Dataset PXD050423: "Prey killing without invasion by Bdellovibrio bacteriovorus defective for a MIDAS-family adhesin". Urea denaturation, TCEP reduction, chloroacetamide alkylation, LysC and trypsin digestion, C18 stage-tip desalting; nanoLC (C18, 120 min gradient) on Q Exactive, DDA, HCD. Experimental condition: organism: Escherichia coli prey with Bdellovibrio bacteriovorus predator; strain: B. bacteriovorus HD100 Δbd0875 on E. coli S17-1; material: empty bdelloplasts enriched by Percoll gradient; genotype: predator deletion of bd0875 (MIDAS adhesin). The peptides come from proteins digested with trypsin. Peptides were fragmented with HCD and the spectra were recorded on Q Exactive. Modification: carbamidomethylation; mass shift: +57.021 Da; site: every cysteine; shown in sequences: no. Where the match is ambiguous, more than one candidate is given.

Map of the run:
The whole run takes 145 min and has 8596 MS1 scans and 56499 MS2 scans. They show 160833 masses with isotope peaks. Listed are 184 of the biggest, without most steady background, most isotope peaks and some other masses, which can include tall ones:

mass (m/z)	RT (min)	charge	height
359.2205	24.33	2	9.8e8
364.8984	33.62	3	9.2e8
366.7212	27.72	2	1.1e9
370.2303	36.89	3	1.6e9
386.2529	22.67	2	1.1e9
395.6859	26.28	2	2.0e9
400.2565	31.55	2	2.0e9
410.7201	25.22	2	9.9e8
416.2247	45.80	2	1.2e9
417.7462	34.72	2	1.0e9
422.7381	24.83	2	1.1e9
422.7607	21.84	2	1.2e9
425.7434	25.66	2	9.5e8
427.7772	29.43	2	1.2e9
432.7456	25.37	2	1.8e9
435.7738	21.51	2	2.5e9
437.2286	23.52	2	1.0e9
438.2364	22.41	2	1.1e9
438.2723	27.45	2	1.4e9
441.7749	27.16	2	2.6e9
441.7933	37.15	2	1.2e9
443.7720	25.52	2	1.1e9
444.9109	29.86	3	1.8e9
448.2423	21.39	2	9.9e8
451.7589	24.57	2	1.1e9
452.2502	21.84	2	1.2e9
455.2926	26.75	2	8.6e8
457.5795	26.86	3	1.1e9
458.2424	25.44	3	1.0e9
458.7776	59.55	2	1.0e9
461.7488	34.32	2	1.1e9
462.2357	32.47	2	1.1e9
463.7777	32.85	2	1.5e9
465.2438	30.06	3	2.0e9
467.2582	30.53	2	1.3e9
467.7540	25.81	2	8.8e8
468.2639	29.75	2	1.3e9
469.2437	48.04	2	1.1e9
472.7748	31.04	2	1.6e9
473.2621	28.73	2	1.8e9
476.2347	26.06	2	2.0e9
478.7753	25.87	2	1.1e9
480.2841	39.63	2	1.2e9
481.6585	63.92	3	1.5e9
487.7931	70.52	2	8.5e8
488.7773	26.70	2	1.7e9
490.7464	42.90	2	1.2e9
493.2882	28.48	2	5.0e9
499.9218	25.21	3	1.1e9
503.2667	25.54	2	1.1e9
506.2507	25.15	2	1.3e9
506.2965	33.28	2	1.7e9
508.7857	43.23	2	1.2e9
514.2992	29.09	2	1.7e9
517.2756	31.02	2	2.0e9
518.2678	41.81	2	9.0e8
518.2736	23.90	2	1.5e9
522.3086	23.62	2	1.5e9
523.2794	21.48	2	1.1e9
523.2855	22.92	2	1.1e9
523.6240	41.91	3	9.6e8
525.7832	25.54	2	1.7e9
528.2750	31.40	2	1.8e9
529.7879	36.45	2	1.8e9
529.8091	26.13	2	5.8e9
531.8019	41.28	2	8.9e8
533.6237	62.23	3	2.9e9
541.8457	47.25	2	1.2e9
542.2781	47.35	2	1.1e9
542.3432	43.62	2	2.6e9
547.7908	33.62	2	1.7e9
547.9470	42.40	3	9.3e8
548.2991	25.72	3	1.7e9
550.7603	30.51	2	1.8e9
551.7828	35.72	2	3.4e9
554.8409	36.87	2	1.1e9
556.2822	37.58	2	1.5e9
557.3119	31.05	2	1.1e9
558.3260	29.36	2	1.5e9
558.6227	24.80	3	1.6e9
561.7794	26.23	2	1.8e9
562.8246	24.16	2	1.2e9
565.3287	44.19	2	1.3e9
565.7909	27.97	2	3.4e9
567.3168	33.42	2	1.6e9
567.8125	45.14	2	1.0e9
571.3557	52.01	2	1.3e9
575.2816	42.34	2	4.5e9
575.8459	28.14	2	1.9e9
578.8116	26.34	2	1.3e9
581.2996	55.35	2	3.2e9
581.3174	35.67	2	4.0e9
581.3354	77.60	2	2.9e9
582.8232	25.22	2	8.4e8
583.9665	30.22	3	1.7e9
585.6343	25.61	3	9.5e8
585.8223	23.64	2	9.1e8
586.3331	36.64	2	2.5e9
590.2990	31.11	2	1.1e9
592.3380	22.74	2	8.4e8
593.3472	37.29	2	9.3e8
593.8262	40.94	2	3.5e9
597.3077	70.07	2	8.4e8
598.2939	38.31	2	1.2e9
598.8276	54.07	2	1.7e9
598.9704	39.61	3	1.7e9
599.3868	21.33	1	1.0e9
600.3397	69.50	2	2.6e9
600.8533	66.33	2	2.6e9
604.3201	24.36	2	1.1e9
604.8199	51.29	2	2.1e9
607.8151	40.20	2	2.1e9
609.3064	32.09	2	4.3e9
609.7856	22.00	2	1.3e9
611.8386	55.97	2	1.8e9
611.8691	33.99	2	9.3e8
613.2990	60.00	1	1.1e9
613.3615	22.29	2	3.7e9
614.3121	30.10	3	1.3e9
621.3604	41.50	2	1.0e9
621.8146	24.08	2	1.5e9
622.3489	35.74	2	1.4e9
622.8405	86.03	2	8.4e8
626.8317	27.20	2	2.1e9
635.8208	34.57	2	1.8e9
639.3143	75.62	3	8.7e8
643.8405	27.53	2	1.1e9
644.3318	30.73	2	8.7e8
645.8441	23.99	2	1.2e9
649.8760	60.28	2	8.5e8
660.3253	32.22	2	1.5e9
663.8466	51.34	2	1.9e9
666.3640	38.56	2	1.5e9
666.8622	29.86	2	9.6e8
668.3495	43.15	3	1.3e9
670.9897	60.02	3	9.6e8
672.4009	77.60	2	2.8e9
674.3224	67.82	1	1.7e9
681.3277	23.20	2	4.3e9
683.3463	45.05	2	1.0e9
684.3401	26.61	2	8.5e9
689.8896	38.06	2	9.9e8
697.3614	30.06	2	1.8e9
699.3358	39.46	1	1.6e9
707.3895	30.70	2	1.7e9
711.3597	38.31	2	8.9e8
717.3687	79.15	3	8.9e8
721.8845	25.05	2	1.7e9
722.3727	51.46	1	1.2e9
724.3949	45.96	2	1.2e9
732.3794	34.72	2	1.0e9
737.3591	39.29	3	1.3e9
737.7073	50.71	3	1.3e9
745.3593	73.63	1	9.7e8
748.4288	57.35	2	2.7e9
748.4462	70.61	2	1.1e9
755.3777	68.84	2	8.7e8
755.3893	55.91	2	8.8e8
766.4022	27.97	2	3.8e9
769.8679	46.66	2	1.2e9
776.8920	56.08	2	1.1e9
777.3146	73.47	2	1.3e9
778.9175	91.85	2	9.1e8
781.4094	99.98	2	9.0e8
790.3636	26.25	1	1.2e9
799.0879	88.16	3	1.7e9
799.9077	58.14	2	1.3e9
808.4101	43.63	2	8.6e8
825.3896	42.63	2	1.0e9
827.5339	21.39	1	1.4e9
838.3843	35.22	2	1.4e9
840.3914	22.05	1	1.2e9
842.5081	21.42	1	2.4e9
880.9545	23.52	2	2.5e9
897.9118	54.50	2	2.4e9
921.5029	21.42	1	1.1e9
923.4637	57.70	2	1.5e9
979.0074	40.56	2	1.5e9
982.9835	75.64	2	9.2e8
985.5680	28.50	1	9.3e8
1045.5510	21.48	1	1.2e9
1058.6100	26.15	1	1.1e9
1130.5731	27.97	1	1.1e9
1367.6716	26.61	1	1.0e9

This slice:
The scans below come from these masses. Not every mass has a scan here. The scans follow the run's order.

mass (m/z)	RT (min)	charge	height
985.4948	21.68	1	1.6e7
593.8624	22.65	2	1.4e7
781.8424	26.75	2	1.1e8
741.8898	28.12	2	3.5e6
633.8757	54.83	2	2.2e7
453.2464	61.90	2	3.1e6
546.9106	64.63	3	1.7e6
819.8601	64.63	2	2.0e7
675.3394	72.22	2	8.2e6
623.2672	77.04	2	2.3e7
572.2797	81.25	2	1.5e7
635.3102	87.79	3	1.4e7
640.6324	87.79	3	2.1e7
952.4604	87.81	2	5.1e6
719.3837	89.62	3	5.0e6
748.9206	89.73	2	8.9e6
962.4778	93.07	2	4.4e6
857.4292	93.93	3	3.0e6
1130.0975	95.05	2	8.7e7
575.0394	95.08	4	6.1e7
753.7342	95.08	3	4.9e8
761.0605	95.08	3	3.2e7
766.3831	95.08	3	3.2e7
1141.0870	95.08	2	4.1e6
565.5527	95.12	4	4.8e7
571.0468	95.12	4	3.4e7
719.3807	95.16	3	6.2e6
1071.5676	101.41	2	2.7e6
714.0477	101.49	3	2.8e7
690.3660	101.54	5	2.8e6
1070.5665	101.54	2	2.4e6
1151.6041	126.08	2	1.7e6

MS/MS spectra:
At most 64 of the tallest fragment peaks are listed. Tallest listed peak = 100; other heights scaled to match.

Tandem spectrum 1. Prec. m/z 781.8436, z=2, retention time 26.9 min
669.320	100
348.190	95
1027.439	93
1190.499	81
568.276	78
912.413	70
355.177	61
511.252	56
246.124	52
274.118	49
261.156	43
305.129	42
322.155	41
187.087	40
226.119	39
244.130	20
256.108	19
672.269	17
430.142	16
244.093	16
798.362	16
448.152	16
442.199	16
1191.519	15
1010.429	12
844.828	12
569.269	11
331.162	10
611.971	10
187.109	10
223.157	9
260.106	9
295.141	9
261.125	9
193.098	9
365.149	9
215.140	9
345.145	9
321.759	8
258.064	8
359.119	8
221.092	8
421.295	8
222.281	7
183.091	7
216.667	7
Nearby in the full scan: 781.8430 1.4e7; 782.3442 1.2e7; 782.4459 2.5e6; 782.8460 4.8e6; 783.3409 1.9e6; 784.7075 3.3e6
Likeliest peptide: VSWYDNETGYSNK (99%)
Annotated peaks: 187.109: b2, 193.098: int GY-CO, 221.092: int GY, 244.093: int NE, 244.130: y2-NH3, 246.124: int SW-CO, 256.108: int SW-H2O, 261.156: y2, 274.118: int SW, 331.162: y3-NH3, 345.145: int NET, 348.190: y3, 355.177: b3-H2O, 359.119: int DNE, 365.149: int YSN, 511.252: y4, 568.276: y5, 669.320: y6, 798.362: y7, 912.413: y8, 1027.439: y9, 1190.499: y10

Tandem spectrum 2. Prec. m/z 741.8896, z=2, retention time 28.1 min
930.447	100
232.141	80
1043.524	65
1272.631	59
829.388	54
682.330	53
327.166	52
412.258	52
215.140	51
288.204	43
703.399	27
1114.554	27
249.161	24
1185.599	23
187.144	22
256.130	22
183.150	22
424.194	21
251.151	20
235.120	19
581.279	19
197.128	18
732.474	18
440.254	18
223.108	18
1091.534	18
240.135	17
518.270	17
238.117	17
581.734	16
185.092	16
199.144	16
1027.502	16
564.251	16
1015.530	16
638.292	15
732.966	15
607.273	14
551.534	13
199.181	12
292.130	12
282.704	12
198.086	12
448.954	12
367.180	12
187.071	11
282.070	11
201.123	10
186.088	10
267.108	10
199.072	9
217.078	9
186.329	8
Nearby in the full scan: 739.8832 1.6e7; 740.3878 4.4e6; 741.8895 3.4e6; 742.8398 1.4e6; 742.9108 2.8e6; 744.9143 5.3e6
Likeliest peptide: LPSAALTFTPHDGR (99%)
Annotated peaks: 183.150: a2, 185.092: int PS, 187.144: int LT-CO, 197.128: int LT-H2O, 215.140: int LT, 232.141: y2, 235.120: int PH, 238.117: int PSA-H2O, 256.130: int PSA, 327.166: int PSAA, 412.258: a5, 440.254: b5, 564.251: y5-NH3, 581.279: y5, 682.330: y6, 829.388: y7, 930.447: y8, 1043.524: y9, 1114.554: y10, 1185.599: y11, 1272.631: y12

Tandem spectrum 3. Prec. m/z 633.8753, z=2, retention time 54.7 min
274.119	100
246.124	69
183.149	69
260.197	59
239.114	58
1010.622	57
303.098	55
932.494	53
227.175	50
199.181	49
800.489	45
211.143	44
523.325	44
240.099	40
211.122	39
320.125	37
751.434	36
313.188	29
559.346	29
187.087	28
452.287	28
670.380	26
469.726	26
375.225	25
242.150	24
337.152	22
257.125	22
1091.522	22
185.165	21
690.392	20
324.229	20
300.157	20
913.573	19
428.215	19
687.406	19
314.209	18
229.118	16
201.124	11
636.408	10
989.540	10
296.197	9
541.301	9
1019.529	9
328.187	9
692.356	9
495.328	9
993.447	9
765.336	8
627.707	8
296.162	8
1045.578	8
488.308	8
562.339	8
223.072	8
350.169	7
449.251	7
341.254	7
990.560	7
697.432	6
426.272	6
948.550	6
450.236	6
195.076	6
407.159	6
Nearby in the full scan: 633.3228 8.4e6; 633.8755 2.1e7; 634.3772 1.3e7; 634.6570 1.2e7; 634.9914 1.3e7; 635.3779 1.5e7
Likeliest peptide: QQPLLQAIDLK (99%)
Annotated peaks: 239.114: b2-H2O, 240.099: b2-NH3, 257.125: b2, 260.197: y2, 300.157: int AID, 313.188: int LQA, 324.229: int PLL, 337.152: b3-NH3, 375.225: y3, 426.272: int LLQA, 428.215: int QAID, 449.251: b4-H2O, 450.236: b4-NH3, 452.287: int QPLL, 488.308: y4, 523.325: int PLLQA, 559.346: y5, 562.339: b5-H2O, 636.408: int PLLQAI, 670.380: y6-NH3, 687.406: y6, 690.392: b6-H2O, 800.489: y7, 913.573: y8, 989.540: b9-H2O, 1010.622: y9

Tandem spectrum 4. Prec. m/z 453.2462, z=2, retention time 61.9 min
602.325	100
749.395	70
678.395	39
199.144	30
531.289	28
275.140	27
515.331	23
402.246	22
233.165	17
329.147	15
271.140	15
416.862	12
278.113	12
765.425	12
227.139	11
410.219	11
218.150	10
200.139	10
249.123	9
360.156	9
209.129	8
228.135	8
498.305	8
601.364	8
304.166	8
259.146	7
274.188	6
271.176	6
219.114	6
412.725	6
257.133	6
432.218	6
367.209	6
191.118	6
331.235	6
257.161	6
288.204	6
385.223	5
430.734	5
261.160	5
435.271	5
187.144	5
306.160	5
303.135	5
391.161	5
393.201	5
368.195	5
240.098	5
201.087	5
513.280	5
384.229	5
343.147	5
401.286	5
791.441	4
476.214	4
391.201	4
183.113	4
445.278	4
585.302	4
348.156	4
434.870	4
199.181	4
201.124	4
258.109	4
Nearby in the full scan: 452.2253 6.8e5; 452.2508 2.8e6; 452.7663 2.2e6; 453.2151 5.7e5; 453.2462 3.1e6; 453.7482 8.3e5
Likeliest peptide: (carb)-LFAEQVR (85%)
Annotated peaks: 257.161: y2-NH3, 274.188: y2, 304.166: b2, 329.147: int AEQ, 348.156: int FAE, 385.223: y3-NH3, 402.246: y3, 476.214: int FAEQ, 513.280: y4-H2O, 531.289: y4, 585.302: y5-NH3, 602.325: y5, 749.395: y6

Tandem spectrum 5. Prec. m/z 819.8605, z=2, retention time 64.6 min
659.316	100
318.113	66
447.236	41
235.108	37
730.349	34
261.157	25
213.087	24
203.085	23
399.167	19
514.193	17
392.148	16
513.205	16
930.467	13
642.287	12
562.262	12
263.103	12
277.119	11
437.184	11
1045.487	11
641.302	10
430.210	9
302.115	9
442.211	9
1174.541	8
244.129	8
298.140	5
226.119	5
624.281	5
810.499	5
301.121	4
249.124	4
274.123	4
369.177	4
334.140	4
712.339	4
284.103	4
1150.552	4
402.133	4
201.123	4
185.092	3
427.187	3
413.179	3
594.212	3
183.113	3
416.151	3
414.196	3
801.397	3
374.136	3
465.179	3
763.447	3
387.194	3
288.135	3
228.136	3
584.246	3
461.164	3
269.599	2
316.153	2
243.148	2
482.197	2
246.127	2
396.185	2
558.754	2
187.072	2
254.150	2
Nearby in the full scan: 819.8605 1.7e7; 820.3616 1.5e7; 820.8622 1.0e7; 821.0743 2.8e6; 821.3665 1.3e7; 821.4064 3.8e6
Likeliest peptide: MADFEDSLAPDWNK (99%)
Annotated peaks: 183.113: int SL-H2O, 185.092: int PD-CO, 187.072: int AD, 201.123: int SL, 203.085: b2, 213.087: int PD, 235.108: int DF-CO, 244.129: y2-NH3, 249.124: int FE-CO, 261.157: y2, 263.103: int DF, 277.119: int FE, 298.140: int DSL-H2O, 302.115: int DW, 316.153: int DSL, 318.113: b3, 334.140: int ADF, 374.136: int DFE-H2O, 392.148: int DFE, 399.167: int PDW, 430.210: y3-NH3, 437.184: a4, 447.236: y3, 465.179: b4, 513.205: int PDWN, 562.262: y4, 594.212: b5, 641.302: y5-H2O, 642.287: y5-NH3, 659.316: y5, 712.339: y6-H2O, 730.349: y6, 930.467: y8, 1045.487: y9, 1174.541: y10

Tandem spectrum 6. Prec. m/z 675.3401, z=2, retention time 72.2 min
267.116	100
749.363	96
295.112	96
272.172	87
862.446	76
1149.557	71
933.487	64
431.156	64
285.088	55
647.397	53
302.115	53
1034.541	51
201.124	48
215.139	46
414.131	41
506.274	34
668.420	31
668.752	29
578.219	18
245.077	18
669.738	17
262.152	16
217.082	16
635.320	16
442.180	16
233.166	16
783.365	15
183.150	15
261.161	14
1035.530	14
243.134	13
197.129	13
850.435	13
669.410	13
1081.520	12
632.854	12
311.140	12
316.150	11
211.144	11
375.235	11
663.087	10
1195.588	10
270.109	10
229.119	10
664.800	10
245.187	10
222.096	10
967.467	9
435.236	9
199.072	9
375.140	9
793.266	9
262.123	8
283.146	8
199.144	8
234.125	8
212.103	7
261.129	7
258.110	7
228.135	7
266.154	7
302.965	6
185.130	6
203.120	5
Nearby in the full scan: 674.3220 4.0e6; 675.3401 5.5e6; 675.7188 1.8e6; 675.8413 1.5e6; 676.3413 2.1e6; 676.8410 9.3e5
Likeliest peptide: SLDTALNEMLSR (99%)
Annotated peaks: 201.124: b2, 262.152: y2, 316.150: b3, 375.235: y3, 506.274: y4, 635.320: y5, 749.363: y6, 862.446: y7, 933.487: y8, 1034.541: y9, 1149.557: y10

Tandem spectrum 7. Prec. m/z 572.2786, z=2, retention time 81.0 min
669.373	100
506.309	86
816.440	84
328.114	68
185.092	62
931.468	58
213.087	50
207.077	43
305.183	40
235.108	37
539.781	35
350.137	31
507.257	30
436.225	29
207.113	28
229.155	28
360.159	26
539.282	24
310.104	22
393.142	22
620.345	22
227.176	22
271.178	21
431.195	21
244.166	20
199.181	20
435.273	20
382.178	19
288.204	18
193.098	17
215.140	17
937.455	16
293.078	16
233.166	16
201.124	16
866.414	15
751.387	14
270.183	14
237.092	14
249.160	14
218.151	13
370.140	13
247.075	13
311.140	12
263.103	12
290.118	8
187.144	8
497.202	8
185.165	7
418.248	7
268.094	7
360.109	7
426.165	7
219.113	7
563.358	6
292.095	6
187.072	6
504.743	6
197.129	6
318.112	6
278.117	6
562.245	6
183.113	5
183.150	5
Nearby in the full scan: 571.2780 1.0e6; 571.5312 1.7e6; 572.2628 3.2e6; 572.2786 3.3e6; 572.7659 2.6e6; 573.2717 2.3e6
Likeliest peptide: DPDFYAFIR (99%)
Annotated peaks: 185.092: a2, 207.113: int YA-CO, 213.087: b2, 219.113: int AF, 235.108: int YA, 263.103: int DF, 271.178: y2-NH3, 288.204: y2, 310.104: b3-H2O, 311.140: int FY, 328.114: b3, 360.159: int PDF, 382.178: int FYA, 418.248: y3-NH3, 426.165: int DFY, 435.273: y3, 497.202: int DFYA, 506.309: y4, 669.373: y5, 816.440: y6, 931.468: y7

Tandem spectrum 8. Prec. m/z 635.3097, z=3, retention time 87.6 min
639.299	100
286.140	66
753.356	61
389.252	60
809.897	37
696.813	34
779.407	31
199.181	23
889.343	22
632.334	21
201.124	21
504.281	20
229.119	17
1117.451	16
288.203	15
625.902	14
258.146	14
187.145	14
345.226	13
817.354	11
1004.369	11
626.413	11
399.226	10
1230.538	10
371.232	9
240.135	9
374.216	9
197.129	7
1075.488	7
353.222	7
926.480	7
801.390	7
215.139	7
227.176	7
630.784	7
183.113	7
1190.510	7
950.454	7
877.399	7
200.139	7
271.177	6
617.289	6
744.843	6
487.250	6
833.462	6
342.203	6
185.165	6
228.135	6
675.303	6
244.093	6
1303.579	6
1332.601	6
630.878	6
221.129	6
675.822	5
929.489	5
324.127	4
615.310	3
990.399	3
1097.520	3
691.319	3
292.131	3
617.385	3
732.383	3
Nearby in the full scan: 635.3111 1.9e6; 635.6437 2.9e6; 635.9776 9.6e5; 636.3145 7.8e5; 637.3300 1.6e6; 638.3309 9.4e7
Likeliest peptide: GDIIIDGGNTFFQDTIR + a sodium ion in place of a proton (+21.982 Da) (site open) (90%)
Annotated peaks: 187.145: int TI-CO, 197.129: int TI-H2O, 199.181: int II-CO, 201.124: int DI-CO, 215.139: int TI, 227.176: int II, 229.119: int DI, 244.093: int QD, 258.146: a3, 271.177: y2-NH3, 286.140: b3, 288.203: y2, 342.203: int DII, 371.232: a4, 389.252: y3, 399.226: b4, 487.250: y4-NH3, 504.281: y4, 615.310: y5-NH3, 632.334: y5, 696.813: y12²⁺, 744.843: y13-NH3²⁺, 753.356: y13²⁺, 779.407: y6, 801.390: y14-NH3²⁺, 809.897: y14²⁺, 877.399: b9, 926.480: y7

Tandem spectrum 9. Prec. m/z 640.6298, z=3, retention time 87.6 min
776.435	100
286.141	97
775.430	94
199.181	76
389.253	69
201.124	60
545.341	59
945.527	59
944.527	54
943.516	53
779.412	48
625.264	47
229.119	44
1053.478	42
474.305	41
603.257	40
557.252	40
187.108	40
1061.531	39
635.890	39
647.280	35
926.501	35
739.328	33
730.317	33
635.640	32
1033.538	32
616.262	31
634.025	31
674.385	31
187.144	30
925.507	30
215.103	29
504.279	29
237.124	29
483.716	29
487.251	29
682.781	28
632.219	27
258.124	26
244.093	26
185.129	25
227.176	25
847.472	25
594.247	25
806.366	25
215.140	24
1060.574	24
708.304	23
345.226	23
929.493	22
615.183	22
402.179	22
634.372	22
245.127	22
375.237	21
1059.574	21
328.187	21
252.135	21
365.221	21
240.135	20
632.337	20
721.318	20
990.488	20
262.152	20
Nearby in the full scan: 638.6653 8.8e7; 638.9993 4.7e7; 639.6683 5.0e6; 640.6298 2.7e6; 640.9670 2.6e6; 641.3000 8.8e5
Likeliest peptide: GDIIIDGGNTFFQDTIR, carrying a calcium ion in place of two protons (+37.947 Da) at an undetermined site (40%)
Annotated peaks: 286.141: b3, 389.253: y3, 487.251: y4-NH3, 504.279: y4, 632.337: y5, 647.280: b6-H2O, 779.412: y6

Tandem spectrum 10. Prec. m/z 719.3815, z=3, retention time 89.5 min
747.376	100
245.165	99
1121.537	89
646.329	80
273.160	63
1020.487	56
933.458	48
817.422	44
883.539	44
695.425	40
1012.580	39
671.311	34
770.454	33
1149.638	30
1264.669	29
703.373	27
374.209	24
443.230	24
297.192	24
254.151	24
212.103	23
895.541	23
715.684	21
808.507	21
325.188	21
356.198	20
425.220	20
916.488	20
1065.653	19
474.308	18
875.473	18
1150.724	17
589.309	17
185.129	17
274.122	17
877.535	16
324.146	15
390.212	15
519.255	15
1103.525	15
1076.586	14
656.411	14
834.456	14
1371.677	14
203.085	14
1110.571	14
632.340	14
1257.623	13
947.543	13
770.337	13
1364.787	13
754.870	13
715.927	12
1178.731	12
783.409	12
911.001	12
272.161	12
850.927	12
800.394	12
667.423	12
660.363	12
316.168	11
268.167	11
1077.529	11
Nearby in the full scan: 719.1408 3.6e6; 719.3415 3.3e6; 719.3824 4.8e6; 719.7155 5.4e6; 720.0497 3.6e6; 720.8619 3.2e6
Likeliest peptide: LGTALAMAVDHEINM(ox)VSLVR (90%)
Annotated peaks: 254.151: b3-H2O, 272.161: b3, 325.188: b4-H2O, 474.308: y4, 656.411: y6-CH4SO, 770.454: y7-CH4SO, 817.422: y7-NH3, 834.456: y7, 850.927: y15²⁺, 883.539: y8-CH4SO, 947.543: y8, 1012.580: y9-CH4SO, 1076.586: y9, 1264.669: y11-CH4SO
Further peaks fit a co-eluting peptide: SGLRLPALSLGLWHNFGHVNALESQR, charge 4, m/z 718.89; its peaks: 390.212: y3, 519.255: y4, 632.340: y5, 695.425: b7, 808.507: b8, 895.541: b9, 916.488: y8, 1065.653: b11, 1110.571: y10, 1178.731: b12

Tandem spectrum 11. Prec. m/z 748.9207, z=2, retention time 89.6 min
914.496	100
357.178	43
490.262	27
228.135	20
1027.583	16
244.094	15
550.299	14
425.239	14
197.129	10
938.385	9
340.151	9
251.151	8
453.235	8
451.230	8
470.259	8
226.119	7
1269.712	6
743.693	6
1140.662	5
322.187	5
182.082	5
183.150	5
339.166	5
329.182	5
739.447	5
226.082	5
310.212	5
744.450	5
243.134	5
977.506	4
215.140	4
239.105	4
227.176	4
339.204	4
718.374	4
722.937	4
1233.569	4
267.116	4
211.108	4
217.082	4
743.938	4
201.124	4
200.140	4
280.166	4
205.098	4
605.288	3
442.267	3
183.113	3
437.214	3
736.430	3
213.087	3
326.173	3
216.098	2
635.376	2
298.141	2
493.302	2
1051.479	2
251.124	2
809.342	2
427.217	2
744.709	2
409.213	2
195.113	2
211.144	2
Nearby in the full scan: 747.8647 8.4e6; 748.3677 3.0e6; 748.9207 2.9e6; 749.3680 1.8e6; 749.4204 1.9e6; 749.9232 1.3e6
Likeliest peptide: INELLPVIDSLDR (99%)
Annotated peaks: 183.113: int SL-H2O, 183.150: int LP-CO, 197.129: int PV, 200.140: a2, 201.124: int SL, 211.108: b2-NH3, 211.144: int LP, 215.140: int EL-CO, 216.098: int NE-CO, 226.082: int NE-H2O, 227.176: int LL, 228.135: b2, 243.134: int EL, 244.094: int NE, 310.212: int LPV, 329.182: a3, 339.166: b3-H2O, 340.151: b3-NH3, 357.178: b3, 425.239: int PVID, 442.267: a4, 453.235: b4-NH3, 470.259: b4, 490.262: y4, 605.288: y5, 718.374: y6, 914.496: y8, 1027.583: y9, 1140.662: y10, 1269.712: y11

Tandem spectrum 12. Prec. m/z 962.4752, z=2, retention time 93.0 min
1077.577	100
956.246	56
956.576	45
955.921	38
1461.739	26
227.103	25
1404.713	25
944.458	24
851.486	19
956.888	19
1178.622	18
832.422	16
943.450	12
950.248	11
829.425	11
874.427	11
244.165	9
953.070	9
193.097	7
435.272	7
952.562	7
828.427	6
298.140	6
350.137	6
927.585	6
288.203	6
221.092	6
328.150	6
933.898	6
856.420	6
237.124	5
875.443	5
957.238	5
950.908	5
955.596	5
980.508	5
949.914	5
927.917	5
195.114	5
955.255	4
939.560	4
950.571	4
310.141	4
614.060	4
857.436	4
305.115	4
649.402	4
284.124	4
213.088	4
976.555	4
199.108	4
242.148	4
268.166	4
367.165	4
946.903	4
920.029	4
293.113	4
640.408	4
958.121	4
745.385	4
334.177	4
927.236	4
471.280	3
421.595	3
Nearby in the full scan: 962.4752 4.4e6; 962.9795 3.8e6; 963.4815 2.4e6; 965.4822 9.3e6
Likeliest peptide: LGYEGPETPEAMTLFIR (90%)
Annotated peaks: 284.124: int EGP, 288.203: y2, 298.140: int PEA, 310.141: int PET-H2O, 328.150: int PET, 334.177: b3, 350.137: int GYE, 435.272: y3, 649.402: y5, 851.486: y7, 980.508: y8, 1077.577: y9, 1178.622: y10, 1404.713: y12, 1461.739: y13

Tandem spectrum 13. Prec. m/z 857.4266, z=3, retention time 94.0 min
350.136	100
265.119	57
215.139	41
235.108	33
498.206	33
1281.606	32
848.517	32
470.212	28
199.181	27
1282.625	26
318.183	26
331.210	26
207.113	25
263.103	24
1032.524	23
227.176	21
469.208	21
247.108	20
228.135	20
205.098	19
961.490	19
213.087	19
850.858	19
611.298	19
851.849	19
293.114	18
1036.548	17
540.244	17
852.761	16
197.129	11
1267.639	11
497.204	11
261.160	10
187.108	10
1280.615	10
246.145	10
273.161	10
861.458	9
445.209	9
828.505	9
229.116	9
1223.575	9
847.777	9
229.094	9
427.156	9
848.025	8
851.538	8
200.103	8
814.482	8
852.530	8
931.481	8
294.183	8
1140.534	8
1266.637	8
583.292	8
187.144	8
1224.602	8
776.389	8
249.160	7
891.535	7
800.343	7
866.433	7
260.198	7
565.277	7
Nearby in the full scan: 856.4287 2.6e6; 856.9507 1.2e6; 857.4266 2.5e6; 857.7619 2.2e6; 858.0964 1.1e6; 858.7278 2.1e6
Likeliest peptide: EYINNFAQMVDVLAGKQEESGVK via the M+1 peak (55%)
Annotated peaks: 187.108: y4-NH3²⁺, 265.119: a2, 293.114: b2, 776.389: y7, 961.490: y9, 1032.524: y10

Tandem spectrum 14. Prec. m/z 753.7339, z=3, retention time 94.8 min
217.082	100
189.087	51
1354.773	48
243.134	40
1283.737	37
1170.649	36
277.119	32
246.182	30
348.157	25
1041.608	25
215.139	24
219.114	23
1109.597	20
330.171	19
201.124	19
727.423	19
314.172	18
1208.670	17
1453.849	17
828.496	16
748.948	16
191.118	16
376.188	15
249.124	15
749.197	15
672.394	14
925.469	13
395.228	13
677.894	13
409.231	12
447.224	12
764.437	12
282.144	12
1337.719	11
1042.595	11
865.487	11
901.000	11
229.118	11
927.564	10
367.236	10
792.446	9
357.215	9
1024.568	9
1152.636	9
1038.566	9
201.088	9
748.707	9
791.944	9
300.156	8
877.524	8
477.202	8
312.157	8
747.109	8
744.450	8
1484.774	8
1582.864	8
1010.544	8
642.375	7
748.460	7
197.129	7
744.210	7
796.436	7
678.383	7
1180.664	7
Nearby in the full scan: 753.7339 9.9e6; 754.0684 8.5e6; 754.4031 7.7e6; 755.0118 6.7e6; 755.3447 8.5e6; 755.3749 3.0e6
Likeliest peptide: SELEAFEVALENVRPTVEVK (99%)
Annotated peaks: 189.087: a2, 191.118: int AF-CO, 201.088: int EA, 201.124: int TV, 215.139: int EL-CO, 217.082: b2, 219.114: int AF, 229.118: int EV, 243.134: int EL, 246.182: y2, 249.124: int FE-CO, 277.119: int FE, 282.144: int EVA-H2O, 300.156: int EVA, 312.157: b3-H2O, 314.172: int LEA, 348.157: int EAF, 357.215: y3-H2O, 376.188: int FEV, 447.224: int AFEV, 477.202: int EAFE, 642.375: y11²⁺, 672.394: y6, 677.894: y12²⁺, 727.423: y13²⁺, 791.944: y14²⁺, 792.446: y14²⁺+i, 828.496: y7, 865.487: y15²⁺, 901.000: y16²⁺, 927.564: y8, 1041.608: y9, 1152.636: y10-H2O, 1170.649: y10, 1283.737: y11, 1354.773: y12, 1453.849: y13

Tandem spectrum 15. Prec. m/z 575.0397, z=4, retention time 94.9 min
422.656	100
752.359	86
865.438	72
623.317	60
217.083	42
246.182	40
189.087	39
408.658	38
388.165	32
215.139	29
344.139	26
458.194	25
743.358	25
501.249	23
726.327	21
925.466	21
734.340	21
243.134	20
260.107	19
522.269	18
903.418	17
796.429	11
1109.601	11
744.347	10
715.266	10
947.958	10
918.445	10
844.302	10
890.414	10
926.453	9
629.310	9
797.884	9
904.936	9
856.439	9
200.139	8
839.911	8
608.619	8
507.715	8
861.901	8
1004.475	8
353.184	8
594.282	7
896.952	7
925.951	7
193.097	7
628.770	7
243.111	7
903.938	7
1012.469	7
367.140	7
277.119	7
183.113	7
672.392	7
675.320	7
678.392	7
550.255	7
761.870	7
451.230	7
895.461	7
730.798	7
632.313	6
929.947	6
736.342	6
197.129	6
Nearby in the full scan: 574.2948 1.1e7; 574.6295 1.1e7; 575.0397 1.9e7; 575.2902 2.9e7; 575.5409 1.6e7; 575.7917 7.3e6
Likeliest peptide: SELEAFEVALENVRPTVEVK with a calcium ion in place of two protons (+37.947 Da); the site is not settled (40%)
Annotated peaks: 189.087: a2, 217.083: b2, 246.182: y2, 672.392: y6, 715.266: b6, 844.302: b7, 861.901: b15²⁺, 903.418: b16-H2O²⁺

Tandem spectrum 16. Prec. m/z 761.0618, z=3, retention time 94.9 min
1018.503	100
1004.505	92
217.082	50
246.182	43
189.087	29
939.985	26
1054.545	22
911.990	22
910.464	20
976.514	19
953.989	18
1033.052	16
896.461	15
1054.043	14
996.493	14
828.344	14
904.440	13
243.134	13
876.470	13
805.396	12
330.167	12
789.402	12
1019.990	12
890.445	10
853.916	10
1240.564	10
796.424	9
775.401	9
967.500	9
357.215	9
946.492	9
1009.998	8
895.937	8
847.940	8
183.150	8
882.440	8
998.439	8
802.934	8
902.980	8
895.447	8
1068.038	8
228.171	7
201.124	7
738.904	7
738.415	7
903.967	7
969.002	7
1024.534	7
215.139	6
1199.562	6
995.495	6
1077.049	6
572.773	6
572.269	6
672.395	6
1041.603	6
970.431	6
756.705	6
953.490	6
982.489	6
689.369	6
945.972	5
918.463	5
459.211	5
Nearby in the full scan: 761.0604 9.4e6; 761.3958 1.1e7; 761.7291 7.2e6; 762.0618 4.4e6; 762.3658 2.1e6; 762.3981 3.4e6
Compared with scan 14, the neutral mass is about 21.98 Da heavier. Recurring here: that scan's b2, y2, y6 and y9. Moved by the same mass, divided by the ion's charge: scan 14's y14²⁺ to 802.934, y15²⁺ to 876.470, y16²⁺ to 911.990.
Likeliest peptide: SELEAFEVALENVRPTVEVK plus a sodium ion in place of a proton (+21.982 Da), site not determined (90%)
Annotated peaks: 189.087: a2, 201.124: int TV, 215.139: int EL-CO, 217.082: b2, 228.171: y2-H2O, 243.134: int EL, 246.182: y2, 330.167: b3, 357.215: y3-H2O, 459.211: b4, 672.395: y6, 802.934: y14²⁺, 805.396: b14²⁺, 828.344: b7, 853.916: b15²⁺, 876.470: y15²⁺, 895.447: b16-H2O²⁺, 895.937: b16-NH3²⁺, 902.980: y16-H2O²⁺, 904.440: b16²⁺, 911.990: y16²⁺, 953.989: b17²⁺, 967.500: y17-H2O²⁺, 976.514: y17²⁺, 998.439: b9, 1009.998: b18-NH3²⁺, 1018.503: b18²⁺, 1024.534: y18-NH3²⁺, 1033.052: y18²⁺, 1041.603: y9, 1068.038: b19²⁺, 1240.564: b11

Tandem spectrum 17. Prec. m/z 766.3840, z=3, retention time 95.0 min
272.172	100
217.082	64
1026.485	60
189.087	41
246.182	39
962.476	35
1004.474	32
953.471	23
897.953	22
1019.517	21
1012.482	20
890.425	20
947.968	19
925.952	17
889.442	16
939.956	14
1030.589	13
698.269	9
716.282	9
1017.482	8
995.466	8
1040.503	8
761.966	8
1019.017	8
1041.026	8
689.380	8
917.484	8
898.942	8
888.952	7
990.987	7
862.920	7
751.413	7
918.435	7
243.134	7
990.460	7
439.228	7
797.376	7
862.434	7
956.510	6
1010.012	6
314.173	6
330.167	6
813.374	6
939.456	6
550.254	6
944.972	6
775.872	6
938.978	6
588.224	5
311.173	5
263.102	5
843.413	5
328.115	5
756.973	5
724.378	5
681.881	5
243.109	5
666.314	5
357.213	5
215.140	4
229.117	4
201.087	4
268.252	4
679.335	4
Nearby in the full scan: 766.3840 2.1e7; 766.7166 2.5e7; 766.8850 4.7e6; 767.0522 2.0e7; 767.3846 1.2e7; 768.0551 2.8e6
Likeliest peptide: not identified

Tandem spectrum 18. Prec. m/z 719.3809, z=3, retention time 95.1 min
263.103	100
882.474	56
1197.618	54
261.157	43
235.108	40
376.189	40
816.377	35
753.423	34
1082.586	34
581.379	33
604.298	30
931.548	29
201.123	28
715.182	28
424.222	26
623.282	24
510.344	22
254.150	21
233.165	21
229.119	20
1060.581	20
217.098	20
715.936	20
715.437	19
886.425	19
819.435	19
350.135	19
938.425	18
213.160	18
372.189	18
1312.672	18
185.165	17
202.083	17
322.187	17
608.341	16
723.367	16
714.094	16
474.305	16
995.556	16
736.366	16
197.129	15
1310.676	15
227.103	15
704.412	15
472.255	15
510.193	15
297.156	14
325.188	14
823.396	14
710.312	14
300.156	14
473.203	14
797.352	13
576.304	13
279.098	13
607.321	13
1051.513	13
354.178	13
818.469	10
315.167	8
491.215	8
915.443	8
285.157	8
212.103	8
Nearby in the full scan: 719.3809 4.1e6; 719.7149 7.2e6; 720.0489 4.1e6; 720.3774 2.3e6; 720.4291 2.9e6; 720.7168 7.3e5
Likeliest peptide: LGTALAM(ox)AVDHEINMVSLVR (90%)
Annotated peaks: 254.150: b3-H2O, 325.188: b4-H2O, 474.305: y4, 604.298: b12-H2O²⁺, 704.412: y6, 818.469: y7, 931.548: y8, 1060.581: y9, 1197.618: y10, 1312.672: y11
Further peaks fit a co-eluting peptide: LPEYTPDVNQLYDALYNK, charge 3, m/z 719.35; its peaks: 261.157: y2, 424.222: y3, 608.341: y5, 723.367: y6, 816.377: b7, 915.443: b8

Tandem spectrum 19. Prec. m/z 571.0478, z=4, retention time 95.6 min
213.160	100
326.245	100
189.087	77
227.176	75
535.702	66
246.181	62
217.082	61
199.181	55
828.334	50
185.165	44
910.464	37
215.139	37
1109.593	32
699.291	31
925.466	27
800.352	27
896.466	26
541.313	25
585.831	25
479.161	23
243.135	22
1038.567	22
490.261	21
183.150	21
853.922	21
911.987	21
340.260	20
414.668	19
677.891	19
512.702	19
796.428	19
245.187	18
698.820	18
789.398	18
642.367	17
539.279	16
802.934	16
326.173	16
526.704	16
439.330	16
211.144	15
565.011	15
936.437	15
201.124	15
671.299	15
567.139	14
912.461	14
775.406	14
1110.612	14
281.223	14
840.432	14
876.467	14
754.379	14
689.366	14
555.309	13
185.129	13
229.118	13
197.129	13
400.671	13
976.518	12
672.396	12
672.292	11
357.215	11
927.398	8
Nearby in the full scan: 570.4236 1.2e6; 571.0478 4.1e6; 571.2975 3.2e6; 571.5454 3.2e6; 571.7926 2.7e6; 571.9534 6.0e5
The same neutral mass as scan 16, in a different charge state. The peaks in common include that scan's b7, b15²⁺, y2, y6, y14²⁺, y15²⁺, y16²⁺ and y17²⁺.
Likeliest peptide: SELEAFEVALENVRPTVEVK plus a sodium ion in place of a proton (+21.982 Da), site not determined (90%)
Annotated peaks: 189.087: a2, 217.082: b2, 246.181: y2, 357.215: y3-H2O, 585.831: y10²⁺, 642.367: y11²⁺, 672.396: y6, 677.891: y12²⁺, 802.934: y14²⁺, 828.334: b7, 853.922: b15²⁺, 876.467: y15²⁺, 911.987: y16²⁺, 927.398: b8, 976.518: y17²⁺

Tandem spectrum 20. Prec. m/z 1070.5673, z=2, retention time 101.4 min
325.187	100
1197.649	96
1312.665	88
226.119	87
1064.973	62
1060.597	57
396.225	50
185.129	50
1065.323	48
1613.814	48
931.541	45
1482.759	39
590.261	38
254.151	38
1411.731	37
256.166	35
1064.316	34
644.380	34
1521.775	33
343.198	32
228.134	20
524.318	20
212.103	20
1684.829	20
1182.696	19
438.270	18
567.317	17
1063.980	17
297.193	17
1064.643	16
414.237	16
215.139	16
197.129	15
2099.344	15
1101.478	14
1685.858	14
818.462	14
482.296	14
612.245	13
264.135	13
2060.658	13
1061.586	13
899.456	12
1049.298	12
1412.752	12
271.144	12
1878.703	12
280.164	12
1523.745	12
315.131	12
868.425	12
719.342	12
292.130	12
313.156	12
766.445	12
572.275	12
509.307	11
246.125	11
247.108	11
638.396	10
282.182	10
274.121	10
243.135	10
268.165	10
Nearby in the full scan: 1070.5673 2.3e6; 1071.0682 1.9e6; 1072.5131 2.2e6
Against scan 18, this peptide measures about 16.00 Da lighter. Shared peaks include that scan's y7, y8, y9 and y11.
Likeliest peptide: LGTALAMAVDHEINMVSLVR (99%)
Annotated peaks: 185.129: int AL, 215.139: int EI-CO, 228.134: int IN, 243.135: int EI, 254.151: b3-H2O, 256.166: int ALA, 274.121: int AMA, 325.187: b4-H2O, 343.198: b4, 438.270: b5-H2O, 509.307: b6-H2O, 818.462: y7, 868.425: b17-H2O²⁺, 899.456: y16²⁺, 931.541: y8, 1060.597: y9, 1197.649: y10, 1312.665: y11, 1411.731: y12, 1482.759: y13, 1613.814: y14, 1684.829: y15

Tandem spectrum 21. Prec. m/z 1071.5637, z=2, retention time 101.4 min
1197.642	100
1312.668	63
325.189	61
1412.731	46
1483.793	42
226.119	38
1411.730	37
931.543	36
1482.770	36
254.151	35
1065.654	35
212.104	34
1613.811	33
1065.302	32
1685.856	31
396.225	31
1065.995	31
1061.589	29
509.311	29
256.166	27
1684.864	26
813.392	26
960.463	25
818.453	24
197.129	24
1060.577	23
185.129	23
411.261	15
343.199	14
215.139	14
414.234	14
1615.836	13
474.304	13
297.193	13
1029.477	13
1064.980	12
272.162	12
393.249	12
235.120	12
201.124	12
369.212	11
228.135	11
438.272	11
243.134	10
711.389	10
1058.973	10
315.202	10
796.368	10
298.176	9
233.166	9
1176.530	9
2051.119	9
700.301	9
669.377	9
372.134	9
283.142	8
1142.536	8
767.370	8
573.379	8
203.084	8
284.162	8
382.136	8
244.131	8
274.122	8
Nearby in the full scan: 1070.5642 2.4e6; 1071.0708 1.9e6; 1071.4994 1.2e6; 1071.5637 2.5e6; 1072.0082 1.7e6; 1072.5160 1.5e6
Likeliest peptide: LGTALAMAVDHEINMVSLVR via the M+2 peak (90%)
Annotated peaks: 185.129: int AL, 201.124: int SL, 203.084: int AM, 215.139: int EI-CO, 228.135: int IN, 243.134: int EI, 254.151: b3-H2O, 256.166: int ALA, 272.162: b3, 274.122: int AMA, 315.202: a4, 325.189: b4-H2O, 343.199: b4, 382.136: int DHE, 438.272: b5-H2O, 474.304: y4, 509.311: b6-H2O, 573.379: y5, 711.389: b8-H2O, 818.453: y7, 931.543: y8, 1060.577: y9, 1061.589: y9+i, 1197.642: y10, 1312.668: y11, 1411.730: y12, 1412.731: y12+i, 1482.770: y13, 1613.811: y14, 1684.864: y15, 1685.856: y15+i

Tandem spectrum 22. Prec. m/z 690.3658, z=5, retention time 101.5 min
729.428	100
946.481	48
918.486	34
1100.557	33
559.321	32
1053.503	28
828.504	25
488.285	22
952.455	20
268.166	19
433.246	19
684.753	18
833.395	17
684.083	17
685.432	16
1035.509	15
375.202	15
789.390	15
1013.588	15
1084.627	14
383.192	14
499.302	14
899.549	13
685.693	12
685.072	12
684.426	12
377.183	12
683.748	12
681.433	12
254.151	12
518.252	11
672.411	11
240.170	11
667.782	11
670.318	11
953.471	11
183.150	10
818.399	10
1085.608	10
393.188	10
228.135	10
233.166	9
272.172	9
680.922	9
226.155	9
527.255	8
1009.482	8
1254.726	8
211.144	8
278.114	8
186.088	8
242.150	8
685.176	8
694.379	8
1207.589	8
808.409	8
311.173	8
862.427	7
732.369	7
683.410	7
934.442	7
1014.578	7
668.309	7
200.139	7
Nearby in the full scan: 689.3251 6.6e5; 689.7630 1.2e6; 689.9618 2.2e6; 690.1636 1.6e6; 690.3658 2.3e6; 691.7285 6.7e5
Likeliest peptide: TPGHPEIGYTPGVETTTGPLGQGLANAVGLAIAER via the M+3 peak (90%)
Annotated peaks: 183.150: int PL-CO, 186.088: int GQ, 211.144: int PL, 228.135: a3, 242.150: int GLA, 254.151: int PGV, 268.166: int GPL, 375.202: y3, 383.192: int PGVE, 393.188: b4, 488.285: y4, 518.252: b10-H2O²⁺, 527.255: b10²⁺, 559.321: y5, 672.411: y6, 729.428: y7, 732.369: b7, 789.390: b8, 828.504: y8, 899.549: y9, 934.442: b9-H2O, 952.455: b9, 1013.588: y10, 1035.509: b10-H2O, 1053.503: b10, 1084.627: y11, 1207.589: b12, 1254.726: y13

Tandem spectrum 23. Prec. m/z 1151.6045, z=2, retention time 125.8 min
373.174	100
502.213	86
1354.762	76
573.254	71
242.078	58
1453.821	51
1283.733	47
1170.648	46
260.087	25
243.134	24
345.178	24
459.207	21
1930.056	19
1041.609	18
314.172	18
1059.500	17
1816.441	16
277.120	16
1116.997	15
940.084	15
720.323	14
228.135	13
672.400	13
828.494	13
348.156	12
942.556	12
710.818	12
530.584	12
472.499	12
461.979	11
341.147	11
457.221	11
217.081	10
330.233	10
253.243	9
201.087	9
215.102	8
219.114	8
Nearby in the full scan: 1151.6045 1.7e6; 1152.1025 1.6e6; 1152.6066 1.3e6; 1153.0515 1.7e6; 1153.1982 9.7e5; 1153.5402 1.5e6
Against scan 14, the neutral mass is about 43.01 Da heavier. Shared peaks include scan 14's y6, y7, y9, y10, y11, y12 and y13.
Likeliest peptide: (carb)-SELEAFEVALENVRPTVEVK (90%)
Annotated peaks: 201.087: int EA, 219.114: int AF, 242.078: b2-H2O, 243.134: int EL, 260.087: b2, 277.120: int FE, 314.172: int LEA, 345.178: a3, 348.156: int EAF, 373.174: b3, 502.213: b4, 573.254: b5, 672.400: y6, 720.323: b6, 828.494: y7, 1041.609: y9, 1170.648: y10, 1283.733: y11, 1354.762: y12, 1453.821: y13, 1930.056: y17

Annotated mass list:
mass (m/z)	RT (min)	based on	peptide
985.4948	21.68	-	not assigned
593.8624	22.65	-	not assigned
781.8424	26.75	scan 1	VSWYDNETGYSNK
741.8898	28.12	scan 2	LPSAALTFTPHDGR
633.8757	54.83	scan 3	QQPLLQAIDLK
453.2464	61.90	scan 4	(carb)-LFAEQVR
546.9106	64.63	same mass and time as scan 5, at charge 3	MADFEDSLAPDWNK
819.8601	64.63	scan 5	MADFEDSLAPDWNK
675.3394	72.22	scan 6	SLDTALNEMLSR
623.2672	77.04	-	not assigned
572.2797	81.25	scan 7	DPDFYAFIR
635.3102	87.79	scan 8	GDIIIDGGNTFFQDTIR + a sodium ion in place of a proton (+21.982 Da) (site open)
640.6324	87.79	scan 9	GDIIIDGGNTFFQDTIR and a calcium ion in place of two protons (+37.947 Da), position not fixed by the fragments (only a guess)
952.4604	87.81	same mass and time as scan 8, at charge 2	GDIIIDGGNTFFQDTIR with a sodium ion in place of a proton (+21.982 Da); the site is not settled
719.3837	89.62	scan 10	LGTALAMAVDHEINM(ox)VSLVR
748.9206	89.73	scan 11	INELLPVIDSLDR
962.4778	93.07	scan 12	LGYEGPETPEAMTLFIR
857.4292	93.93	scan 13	EYINNFAQMVDVLAGKQEESGVK via the M+1 peak (uncertain)
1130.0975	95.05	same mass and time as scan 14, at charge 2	SELEAFEVALENVRPTVEVK
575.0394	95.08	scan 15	SELEAFEVALENVRPTVEVK with a calcium ion in place of two protons (+37.947 Da); the site is not settled (only a guess)
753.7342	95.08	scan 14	SELEAFEVALENVRPTVEVK
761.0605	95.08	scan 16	SELEAFEVALENVRPTVEVK with a sodium ion in place of a proton (+21.982 Da) (unlocalised)
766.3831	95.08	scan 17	not assigned
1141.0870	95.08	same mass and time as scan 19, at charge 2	SELEAFEVALENVRPTVEVK with a sodium ion in place of a proton (+21.982 Da) (unlocalised)
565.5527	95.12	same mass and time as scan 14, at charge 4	SELEAFEVALENVRPTVEVK
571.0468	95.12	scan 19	SELEAFEVALENVRPTVEVK and a sodium ion in place of a proton (+21.982 Da), position not fixed by the fragments
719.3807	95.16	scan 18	LGTALAM(ox)AVDHEINMVSLVR
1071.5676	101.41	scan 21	LGTALAMAVDHEINMVSLVR via the M+2 peak
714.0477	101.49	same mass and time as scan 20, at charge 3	LGTALAMAVDHEINMVSLVR
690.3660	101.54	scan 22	TPGHPEIGYTPGVETTTGPLGQGLANAVGLAIAER via the M+3 peak
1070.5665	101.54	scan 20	LGTALAMAVDHEINMVSLVR
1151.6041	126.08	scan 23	(carb)-SELEAFEVALENVRPTVEVK